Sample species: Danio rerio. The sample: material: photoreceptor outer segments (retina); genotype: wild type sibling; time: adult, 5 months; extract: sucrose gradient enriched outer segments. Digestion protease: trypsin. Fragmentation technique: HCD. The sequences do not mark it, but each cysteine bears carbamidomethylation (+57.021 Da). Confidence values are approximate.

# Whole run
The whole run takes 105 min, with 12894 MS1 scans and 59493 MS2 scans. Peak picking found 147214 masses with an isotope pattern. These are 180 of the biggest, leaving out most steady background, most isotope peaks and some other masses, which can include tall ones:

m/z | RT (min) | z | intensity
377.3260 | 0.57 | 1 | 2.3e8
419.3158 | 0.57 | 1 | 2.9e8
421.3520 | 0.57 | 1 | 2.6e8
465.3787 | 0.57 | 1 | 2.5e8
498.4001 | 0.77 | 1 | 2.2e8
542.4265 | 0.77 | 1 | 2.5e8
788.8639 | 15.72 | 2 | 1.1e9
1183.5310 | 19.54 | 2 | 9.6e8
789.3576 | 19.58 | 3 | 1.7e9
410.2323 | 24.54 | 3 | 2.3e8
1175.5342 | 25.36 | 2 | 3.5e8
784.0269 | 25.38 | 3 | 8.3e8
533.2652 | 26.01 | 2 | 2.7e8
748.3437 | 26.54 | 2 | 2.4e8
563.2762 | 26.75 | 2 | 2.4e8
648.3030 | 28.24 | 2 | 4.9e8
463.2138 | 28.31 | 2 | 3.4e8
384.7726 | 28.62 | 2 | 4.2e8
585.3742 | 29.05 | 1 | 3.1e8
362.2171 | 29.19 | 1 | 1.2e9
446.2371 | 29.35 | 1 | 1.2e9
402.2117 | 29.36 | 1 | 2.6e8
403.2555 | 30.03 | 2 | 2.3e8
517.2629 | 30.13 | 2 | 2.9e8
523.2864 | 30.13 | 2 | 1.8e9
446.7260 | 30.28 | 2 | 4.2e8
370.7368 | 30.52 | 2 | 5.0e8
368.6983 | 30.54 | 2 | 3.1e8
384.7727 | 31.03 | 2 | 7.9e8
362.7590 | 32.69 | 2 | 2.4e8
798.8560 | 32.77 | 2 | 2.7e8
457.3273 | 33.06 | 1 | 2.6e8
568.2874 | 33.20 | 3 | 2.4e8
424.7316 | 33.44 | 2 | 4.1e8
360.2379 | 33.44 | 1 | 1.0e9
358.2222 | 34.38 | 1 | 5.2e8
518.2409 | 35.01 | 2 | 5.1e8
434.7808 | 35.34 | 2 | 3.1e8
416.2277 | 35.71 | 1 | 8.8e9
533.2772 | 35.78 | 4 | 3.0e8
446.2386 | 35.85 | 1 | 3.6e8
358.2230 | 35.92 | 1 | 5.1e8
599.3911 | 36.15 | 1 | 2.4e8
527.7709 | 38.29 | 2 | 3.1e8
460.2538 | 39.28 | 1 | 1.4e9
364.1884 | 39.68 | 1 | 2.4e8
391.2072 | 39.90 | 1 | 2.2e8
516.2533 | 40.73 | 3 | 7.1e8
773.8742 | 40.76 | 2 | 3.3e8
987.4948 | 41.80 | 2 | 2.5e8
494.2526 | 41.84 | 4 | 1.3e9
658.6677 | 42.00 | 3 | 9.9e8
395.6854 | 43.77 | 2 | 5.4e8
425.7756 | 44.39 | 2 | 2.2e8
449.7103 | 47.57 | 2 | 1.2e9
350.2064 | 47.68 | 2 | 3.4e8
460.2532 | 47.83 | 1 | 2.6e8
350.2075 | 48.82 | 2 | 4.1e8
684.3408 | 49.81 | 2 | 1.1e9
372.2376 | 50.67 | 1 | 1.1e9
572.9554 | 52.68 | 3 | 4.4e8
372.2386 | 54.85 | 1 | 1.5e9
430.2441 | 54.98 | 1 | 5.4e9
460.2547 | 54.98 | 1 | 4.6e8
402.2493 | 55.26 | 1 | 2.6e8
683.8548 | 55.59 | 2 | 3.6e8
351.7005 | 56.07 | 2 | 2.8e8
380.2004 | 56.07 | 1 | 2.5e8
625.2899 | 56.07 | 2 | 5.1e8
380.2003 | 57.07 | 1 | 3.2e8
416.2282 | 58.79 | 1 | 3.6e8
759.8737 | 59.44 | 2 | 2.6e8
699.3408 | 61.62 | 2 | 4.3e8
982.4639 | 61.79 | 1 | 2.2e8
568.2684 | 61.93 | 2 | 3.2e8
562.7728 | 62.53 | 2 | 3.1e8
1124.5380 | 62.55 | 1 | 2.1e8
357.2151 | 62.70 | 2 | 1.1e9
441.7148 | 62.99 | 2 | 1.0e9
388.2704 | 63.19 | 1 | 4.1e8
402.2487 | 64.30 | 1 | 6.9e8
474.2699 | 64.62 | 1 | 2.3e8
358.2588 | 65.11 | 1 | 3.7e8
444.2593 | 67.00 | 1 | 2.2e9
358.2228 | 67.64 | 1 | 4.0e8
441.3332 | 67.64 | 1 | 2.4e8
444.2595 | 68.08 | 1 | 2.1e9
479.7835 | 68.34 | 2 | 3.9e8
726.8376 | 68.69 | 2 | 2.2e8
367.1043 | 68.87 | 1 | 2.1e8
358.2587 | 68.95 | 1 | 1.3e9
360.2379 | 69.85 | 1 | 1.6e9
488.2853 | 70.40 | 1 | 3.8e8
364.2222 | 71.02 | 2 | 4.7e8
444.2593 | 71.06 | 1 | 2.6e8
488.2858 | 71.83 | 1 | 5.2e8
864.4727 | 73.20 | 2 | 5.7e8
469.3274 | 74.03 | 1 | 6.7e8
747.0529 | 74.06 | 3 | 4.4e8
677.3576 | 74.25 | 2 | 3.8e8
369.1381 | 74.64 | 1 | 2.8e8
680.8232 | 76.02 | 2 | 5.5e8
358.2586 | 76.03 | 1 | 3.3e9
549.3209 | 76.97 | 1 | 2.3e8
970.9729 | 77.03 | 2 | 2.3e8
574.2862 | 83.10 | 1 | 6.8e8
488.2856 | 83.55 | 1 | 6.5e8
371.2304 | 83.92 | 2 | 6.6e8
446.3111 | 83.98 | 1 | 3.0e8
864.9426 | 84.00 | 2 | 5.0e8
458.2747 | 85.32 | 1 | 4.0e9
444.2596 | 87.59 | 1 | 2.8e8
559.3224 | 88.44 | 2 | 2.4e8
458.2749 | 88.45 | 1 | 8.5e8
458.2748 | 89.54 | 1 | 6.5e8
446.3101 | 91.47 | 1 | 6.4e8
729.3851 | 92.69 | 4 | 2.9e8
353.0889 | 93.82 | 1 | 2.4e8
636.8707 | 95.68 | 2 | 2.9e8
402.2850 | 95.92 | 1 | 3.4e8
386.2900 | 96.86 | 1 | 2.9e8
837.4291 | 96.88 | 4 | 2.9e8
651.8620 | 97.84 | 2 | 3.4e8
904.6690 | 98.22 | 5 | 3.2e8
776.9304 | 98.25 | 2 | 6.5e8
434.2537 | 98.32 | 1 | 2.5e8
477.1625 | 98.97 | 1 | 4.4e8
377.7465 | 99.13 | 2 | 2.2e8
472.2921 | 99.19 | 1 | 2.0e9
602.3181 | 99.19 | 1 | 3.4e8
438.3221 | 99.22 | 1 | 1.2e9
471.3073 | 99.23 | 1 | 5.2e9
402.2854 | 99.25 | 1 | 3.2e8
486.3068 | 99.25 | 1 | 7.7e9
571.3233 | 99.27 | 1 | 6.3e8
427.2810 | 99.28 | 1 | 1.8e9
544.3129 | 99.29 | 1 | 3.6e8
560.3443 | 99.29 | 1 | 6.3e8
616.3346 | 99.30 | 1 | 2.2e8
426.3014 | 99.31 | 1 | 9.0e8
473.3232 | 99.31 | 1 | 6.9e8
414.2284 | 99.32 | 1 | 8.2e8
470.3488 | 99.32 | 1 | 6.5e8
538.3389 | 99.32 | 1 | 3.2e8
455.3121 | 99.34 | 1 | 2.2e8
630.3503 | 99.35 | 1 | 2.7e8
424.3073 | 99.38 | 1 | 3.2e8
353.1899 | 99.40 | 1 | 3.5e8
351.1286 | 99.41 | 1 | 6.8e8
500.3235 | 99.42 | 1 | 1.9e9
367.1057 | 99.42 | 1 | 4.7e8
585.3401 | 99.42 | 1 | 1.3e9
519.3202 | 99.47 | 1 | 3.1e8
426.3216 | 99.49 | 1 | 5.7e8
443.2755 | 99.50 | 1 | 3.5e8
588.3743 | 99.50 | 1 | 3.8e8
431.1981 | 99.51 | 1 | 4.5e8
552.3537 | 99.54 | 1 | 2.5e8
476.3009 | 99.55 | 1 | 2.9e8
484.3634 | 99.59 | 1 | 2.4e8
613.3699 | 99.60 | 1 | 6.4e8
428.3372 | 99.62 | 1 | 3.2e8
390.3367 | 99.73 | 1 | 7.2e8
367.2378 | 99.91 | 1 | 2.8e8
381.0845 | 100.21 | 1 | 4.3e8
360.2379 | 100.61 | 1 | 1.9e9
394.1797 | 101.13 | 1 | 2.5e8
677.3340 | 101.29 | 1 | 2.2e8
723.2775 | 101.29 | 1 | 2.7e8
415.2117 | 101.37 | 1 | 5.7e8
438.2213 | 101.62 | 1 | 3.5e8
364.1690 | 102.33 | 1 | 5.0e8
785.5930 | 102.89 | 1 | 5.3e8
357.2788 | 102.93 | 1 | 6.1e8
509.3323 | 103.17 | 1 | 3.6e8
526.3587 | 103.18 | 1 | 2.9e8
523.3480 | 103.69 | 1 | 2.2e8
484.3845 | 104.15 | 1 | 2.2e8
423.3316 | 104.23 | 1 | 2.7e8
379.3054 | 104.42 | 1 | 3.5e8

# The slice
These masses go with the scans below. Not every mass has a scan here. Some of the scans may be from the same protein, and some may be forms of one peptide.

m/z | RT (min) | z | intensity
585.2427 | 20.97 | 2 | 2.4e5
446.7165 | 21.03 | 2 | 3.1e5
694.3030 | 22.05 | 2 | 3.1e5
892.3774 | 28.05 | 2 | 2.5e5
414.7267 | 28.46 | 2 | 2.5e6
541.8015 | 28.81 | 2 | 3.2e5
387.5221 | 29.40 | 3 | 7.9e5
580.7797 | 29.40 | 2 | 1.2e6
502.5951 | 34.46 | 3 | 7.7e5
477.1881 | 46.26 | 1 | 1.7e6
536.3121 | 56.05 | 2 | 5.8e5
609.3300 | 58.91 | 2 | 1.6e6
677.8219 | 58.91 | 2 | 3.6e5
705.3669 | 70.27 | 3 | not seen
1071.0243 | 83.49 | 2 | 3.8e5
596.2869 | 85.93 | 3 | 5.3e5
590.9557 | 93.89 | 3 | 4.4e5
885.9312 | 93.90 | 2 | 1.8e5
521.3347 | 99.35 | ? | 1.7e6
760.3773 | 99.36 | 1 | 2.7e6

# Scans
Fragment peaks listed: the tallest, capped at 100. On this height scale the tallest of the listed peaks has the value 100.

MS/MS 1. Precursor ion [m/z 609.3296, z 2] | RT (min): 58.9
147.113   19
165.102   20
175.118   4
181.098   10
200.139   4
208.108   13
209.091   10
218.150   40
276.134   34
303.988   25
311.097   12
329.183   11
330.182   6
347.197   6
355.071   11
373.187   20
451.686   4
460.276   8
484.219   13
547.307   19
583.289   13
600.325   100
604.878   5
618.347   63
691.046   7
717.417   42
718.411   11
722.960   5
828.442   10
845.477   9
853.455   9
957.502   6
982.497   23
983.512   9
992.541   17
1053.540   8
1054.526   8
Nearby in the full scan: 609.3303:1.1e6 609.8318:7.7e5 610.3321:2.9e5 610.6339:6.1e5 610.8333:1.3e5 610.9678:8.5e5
Peptide: QPFQVASLEAK 99%
From: Transcription factor A, mitochondrial (tfam, Q08BL2)
Assignments: 618.347 is y(6), 717.417 is y(7), 218.150 is y(2), 276.134 is internal FQ, 982.497 is b(9)-H2O, 373.187 is b(3), 147.113 is y(1), 547.307 is y(5), 992.541 is y(9), 208.108 is b(2)-H2O, 583.289 is b(5)-NH3, 484.219 is b(4)-NH3, 329.183 is y(3)-H2O, 209.091 is b(2)-NH3, 828.442 is y(8)-NH3, 853.455 is b(8)-H2O, 845.477 is y(8), 460.276 is y(4), 1053.540 is b(10)-H2O, 1054.526 is b(10)-NH3, 347.197 is y(3), 200.139 is y(2)-H2O

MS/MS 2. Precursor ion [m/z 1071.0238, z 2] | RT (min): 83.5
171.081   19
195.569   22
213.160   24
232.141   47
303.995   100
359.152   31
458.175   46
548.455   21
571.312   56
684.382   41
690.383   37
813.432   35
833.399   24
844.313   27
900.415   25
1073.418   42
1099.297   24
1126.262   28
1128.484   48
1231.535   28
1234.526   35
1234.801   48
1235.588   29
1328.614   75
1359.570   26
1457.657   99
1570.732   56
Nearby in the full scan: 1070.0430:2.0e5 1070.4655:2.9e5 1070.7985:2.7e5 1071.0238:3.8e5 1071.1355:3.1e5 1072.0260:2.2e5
Peptide: VTEQLIESINNGDFEAYAK 90%
From: Calcium/calmodulin-dependent protein kinase type II delta 2 chain (camk2d2, Q6DGS3)
Assignments: 1457.657 is y(13), 1328.614 is y(12), 1570.732 is y(14), 571.312 is b(5), 1128.484 is y(10), 684.382 is b(6), 813.432 is b(7), 900.415 is y(8), 833.399 is y(15)-H2O++

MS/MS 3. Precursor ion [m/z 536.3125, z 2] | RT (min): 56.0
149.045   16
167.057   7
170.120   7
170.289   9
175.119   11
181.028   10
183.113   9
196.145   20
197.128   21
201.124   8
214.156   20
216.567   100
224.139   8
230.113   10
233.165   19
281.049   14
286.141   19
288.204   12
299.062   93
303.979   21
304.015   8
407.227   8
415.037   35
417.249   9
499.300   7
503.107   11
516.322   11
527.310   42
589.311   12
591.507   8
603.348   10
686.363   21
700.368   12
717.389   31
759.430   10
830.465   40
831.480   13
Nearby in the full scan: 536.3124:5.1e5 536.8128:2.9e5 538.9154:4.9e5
Peptide: QIINSVLER 95%
From: Rabphilin-3A isoform X1 (rph3aa, A0AC58GL58)
Assignments: 527.310 is precursor-H2O++, 830.465 is y(7), 717.389 is y(6), 214.156 is a(2), 700.368 is y(6)-NH3, 175.119 is y(1), 516.322 is y(4), 603.348 is y(5), 417.249 is y(3), 407.227 is y(7)-NH3++, 224.139 is b(2)-H2O

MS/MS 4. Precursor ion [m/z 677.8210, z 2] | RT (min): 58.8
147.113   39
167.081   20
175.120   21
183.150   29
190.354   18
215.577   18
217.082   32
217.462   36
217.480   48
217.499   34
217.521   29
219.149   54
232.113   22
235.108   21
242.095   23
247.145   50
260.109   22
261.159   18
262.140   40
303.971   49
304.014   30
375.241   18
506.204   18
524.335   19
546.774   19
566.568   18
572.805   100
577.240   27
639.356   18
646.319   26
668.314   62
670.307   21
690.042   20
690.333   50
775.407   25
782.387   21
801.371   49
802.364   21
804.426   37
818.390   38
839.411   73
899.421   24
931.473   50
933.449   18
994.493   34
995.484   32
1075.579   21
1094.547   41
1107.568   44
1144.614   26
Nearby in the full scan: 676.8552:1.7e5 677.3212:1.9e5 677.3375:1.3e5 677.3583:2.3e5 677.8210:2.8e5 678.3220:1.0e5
Peptide: QMYIQLAEDDK via the M+1 peak 99%
From: Transcription factor A, mitochondrial (tfam, Q08BL2)
Assignments: 668.314 is precursor-H2O++, 931.473 is y(8), 690.333 is y(6), 801.371 is y(7)-NH3, 1094.547 is y(9), 262.140 is y(2), 147.113 is y(1), 818.390 is y(7), 577.240 is y(5), 242.095 is b(2)-H2O, 232.113 is a(2), 260.109 is b(2), 506.204 is y(4)

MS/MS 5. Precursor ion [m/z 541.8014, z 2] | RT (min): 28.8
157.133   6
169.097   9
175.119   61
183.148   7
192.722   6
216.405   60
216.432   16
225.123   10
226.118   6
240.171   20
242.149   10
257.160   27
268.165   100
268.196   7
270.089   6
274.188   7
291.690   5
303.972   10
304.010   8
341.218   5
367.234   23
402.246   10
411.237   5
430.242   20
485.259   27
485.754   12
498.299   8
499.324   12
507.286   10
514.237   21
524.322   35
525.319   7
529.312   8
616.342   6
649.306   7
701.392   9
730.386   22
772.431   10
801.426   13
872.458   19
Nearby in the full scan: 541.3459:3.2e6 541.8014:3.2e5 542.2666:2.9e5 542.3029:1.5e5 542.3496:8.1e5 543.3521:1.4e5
Peptide: LPAANSVPASR 99%
From: Rabphilin-3A isoform X1 (rph3aa, A0AC58GL58)
Assignments: 268.165 is internal VPA, 175.119 is y(1), 485.259 is y(10)++, 730.386 is y(7), 430.242 is y(4), 872.458 is y(9), 801.426 is y(8), 529.312 is y(5), 183.148 is a(2), 616.342 is y(6)

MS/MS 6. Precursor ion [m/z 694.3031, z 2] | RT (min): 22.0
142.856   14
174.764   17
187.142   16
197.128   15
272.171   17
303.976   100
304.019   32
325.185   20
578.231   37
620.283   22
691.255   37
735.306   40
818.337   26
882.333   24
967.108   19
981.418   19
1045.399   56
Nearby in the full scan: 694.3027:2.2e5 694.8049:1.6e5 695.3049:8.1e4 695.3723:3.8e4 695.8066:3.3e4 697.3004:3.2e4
Peptide: LTQYM[Oxidation]DGSGM[Oxidation]PR 90%
From: Calcium/calmodulin-dependent protein kinase type II delta 2 chain (camk2d2, Q6DGS3)
Assignments: 1045.399 is y(9), 735.306 is y(7), 578.231 is y(10)-H2O++, 882.333 is y(8), 620.283 is y(6), 325.185 is b(3)-H2O, 272.171 is y(2), 187.142 is a(2), 197.128 is b(2)-H2O

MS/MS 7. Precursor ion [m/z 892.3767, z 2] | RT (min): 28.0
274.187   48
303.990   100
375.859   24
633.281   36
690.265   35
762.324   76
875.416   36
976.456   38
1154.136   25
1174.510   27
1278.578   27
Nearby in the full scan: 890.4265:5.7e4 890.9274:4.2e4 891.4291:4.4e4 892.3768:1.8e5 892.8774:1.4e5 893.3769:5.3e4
Peptide: ESSDSSNTTIEDEDVR 90%
From: a variant or close relative of Calcium/calmodulin-dependent protein kinase type II delta 2 chain (camk2d2, Q6DGS3)
Assignments: 762.324 is y(6), 274.187 is y(2), 976.456 is y(8), 875.416 is y(7), 633.281 is y(5), 1174.510 is y(10)-NH3, 1278.578 is y(11)

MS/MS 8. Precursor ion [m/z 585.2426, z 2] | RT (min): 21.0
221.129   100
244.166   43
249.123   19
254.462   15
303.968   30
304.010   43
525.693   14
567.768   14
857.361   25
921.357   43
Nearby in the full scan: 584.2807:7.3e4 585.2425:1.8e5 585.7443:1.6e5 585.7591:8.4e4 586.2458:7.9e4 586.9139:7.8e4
Peptide: TFDDAM[Oxidation]NDPK 60%
From: Uncharacterized protein si:ch211-198m17.1 isoform X1 (si:ch211-198m17.1, A0A8M2BBD4), if the peptide is right
Assignments: 221.129 is a(2), 244.166 is y(2), 921.357 is y(8), 857.361 is y(8)-CH4SO, 249.123 is b(2)

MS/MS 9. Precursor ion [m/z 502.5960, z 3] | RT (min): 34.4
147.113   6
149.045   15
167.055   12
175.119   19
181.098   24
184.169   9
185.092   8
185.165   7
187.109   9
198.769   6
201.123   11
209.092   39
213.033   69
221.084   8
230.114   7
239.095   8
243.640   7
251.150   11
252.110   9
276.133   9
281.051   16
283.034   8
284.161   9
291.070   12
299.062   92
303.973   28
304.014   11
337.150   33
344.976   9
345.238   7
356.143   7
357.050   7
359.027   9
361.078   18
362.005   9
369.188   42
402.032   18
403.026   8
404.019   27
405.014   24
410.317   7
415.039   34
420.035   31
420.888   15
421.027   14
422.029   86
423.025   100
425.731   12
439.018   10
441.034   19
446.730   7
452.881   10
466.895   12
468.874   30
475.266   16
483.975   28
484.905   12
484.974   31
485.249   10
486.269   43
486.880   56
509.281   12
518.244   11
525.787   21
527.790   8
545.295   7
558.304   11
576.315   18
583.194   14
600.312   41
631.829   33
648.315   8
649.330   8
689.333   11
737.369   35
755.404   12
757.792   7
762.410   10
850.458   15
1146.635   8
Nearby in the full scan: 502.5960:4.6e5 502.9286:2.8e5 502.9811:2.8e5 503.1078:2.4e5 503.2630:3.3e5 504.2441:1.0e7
Peptide: EPQTTVIHNPVDR 99%
From: Calcium/calmodulin-dependent protein kinase type II delta 2 chain (camk2d2, Q6DGS3)
Assignments: 486.269 is y(4), 369.188 is y(6)++, 600.312 is y(5), 209.092 is b(2)-H2O, 737.369 is y(6), 337.150 is b(3)-H2O, 631.829 is y(11)-NH3++, 525.787 is y(9)++, 175.119 is y(1), 576.315 is y(10)++, 475.266 is y(8)++, 850.458 is y(7), 425.731 is y(7)++, 243.640 is y(4)++

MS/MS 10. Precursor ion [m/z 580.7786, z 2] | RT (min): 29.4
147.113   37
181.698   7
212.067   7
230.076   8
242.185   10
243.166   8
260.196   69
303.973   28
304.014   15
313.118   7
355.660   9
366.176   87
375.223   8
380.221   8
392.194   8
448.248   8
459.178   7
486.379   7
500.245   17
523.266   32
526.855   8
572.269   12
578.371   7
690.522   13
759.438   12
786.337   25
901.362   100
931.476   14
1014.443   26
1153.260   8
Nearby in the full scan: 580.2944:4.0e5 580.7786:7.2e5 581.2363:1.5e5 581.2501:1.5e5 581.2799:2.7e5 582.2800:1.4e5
Peptide: DNGDLRDDLK 98%
From: Eukaryotic translation initiation factor 5A-2 isoform X1 (eif5a2, A0AC58GMW1)
Assignments: 901.362 is b(8), 260.196 is y(2), 147.113 is y(1), 523.266 is y(9)++, 1014.443 is b(9), 786.337 is b(7), 500.245 is internal DLRD, 931.476 is y(8), 759.438 is y(6), 572.269 is precursor-NH3++, 242.185 is y(2)-H2O, 230.076 is b(2), 375.223 is y(3), 243.166 is y(2)-NH3, 380.221 is y(6)++, 212.067 is b(2)-H2O

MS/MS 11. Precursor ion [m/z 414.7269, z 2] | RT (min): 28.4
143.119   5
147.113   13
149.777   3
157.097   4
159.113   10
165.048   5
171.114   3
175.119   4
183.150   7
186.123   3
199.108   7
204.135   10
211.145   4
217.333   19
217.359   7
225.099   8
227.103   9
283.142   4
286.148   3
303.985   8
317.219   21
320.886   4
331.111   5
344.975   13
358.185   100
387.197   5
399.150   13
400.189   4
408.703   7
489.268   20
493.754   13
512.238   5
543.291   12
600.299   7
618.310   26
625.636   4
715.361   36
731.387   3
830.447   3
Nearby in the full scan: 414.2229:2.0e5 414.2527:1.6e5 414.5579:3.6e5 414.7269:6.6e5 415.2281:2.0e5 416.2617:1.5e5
Peptide: LPEGDLGK 99%
From: Eukaryotic translation initiation factor 5A-2 isoform X1 (eif5a2, A0AC58GMW1)
Assignments: 358.185 is y(7)++, 715.361 is y(7), 618.310 is y(6), 317.219 is y(3), 489.268 is y(5), 399.150 is internal PEGD, 147.113 is y(1), 204.135 is y(2), 227.103 is internal PE, 183.150 is a(2), 199.108 is internal PE-CO, 600.299 is y(6)-H2O, 512.238 is b(5), 143.119 is internal LG-CO, 211.145 is b(2), 171.114 is internal LG, 186.123 is y(2)-H2O

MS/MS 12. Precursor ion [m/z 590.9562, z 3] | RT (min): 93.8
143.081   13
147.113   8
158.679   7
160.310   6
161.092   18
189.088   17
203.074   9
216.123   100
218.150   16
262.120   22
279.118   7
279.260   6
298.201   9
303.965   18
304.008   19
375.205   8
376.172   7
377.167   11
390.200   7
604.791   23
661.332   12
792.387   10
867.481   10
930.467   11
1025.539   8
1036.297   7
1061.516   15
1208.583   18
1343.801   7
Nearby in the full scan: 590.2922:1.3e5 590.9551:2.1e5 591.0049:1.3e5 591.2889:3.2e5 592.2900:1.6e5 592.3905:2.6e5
Peptide: STFNIFMAEHFVEAK 99%
From: Transcription factor A, mitochondrial (tfam, Q08BL2)
Assignments: 604.791 is y(10)++, 1208.583 is y(10), 161.092 is a(2), 189.088 is b(2), 218.150 is y(2), 1061.516 is y(9), 661.332 is y(11)++, 930.467 is y(8), 375.205 is internal FNI, 147.113 is y(1)

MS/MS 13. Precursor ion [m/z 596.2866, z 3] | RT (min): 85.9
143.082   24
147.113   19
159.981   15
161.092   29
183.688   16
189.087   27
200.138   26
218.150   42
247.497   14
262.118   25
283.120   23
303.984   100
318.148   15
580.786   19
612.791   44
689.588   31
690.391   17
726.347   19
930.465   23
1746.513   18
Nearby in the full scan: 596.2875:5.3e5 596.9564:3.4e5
Against scan 12, the neutral mass is about 15.99 Da heavier. Shared peaks include scan 12's b(2), y(1), y(2) and y(8). Shifted by that mass, divided by the ion's charge: that scan's y(10)++ to 612.791.
Peptide: STFNIFM[Oxidation]AEHFVEAK 90%
From: Transcription factor A, mitochondrial (tfam, Q08BL2)
Assignments: 612.791 is y(10)++, 218.150 is y(2), 161.092 is a(2), 189.087 is b(2), 200.138 is y(2)-H2O, 262.118 is internal FN, 930.465 is y(8), 147.113 is y(1), 726.347 is y(12)++, 580.786 is y(10)-CH4SO++, 318.148 is b(3)-H2O

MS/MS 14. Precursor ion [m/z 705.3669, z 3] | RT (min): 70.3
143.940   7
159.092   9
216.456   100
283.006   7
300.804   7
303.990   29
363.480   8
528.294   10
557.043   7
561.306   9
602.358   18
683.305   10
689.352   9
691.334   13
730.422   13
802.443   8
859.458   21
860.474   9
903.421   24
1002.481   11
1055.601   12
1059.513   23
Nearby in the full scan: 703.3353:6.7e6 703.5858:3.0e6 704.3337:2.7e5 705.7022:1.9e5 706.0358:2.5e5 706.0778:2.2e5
Peptide: LRYEEPDVGPVEQGVASLR 90%
From: MICOS complex subunit (apoob, Q5XJ26)
Assignments: 903.421 is b(7), 1059.513 is b(9), 859.458 is y(8), 602.358 is y(6), 691.334 is b(5), 730.422 is y(7), 1055.601 is y(10), 1002.481 is b(8), 528.294 is y(10)++

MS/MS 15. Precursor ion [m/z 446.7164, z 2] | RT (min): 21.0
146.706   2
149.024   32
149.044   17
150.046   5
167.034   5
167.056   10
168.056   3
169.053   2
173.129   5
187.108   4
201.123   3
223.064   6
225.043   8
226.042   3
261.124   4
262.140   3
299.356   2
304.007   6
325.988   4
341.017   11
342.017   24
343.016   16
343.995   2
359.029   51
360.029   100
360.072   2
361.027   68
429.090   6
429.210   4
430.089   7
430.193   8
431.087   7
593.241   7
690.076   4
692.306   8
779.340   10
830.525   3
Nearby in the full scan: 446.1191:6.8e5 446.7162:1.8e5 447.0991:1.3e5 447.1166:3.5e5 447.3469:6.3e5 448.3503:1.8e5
Peptide: LSVSDEDK 90%
From: Rabphilin-3A isoform X1 (rph3aa, A0AC58GL58)
Assignments: 779.340 is y(7), 692.306 is y(6), 593.241 is y(5), 173.129 is a(2), 201.123 is b(2), 262.140 is y(2)

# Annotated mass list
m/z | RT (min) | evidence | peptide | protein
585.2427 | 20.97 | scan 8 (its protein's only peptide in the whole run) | TFDDAM[Oxidation]NDPK (uncertain) | si:ch211-198m17.1, if the peptide is right (rests on one peptide)
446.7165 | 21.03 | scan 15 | LSVSDEDK | rph3aa
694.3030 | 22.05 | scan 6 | LTQYM[Oxidation]DGSGM[Oxidation]PR | camk2d2
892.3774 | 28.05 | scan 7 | ESSDSSNTTIEDEDVR | a variant or close relative of camk2d2
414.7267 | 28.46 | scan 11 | LPEGDLGK | eif5a2
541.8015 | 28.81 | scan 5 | LPAANSVPASR | rph3aa
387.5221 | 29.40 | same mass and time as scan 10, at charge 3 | DNGDLRDDLK | eif5a2
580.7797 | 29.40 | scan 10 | DNGDLRDDLK | eif5a2
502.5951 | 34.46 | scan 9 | EPQTTVIHNPVDR | camk2d2
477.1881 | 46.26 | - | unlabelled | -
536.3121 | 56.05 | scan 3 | QIINSVLER | rph3aa
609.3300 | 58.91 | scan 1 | QPFQVASLEAK | tfam
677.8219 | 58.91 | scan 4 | QMYIQLAEDDK via the M+1 peak | tfam
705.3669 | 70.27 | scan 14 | LRYEEPDVGPVEQGVASLR | apoob
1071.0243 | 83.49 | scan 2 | VTEQLIESINNGDFEAYAK | camk2d2
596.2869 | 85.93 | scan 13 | STFNIFM[Oxidation]AEHFVEAK | tfam
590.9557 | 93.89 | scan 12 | STFNIFMAEHFVEAK | tfam
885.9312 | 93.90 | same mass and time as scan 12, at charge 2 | STFNIFMAEHFVEAK | tfam
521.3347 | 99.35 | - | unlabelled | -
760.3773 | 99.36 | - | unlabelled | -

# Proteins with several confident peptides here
- Scans 1, 4, 12 and 13: 3 peptides of Transcription factor A, mitochondrial (tfam, Q08BL2). These scans cover residues 94-104, 157-171 and 195-205 of its 277 residues.
- Scans 2, 6, 7 and 9: 4 peptides of Calcium/calmodulin-dependent protein kinase type II delta 2 chain (camk2d2, Q6DGS3) or of its close relatives.
- Scans 3, 5 and 15: 3 peptides of Rabphilin-3A isoform X1 (rph3aa, A0AC58GL58). These scans cover residues 48-56, 295-305 and 416-423 of its 629 residues.
- Scans 10 and 11: 2 peptides of Eukaryotic translation initiation factor 5A-2 isoform X1 (eif5a2, A0AC58GMW1). These scans cover residues 105-122 of its 155 residues.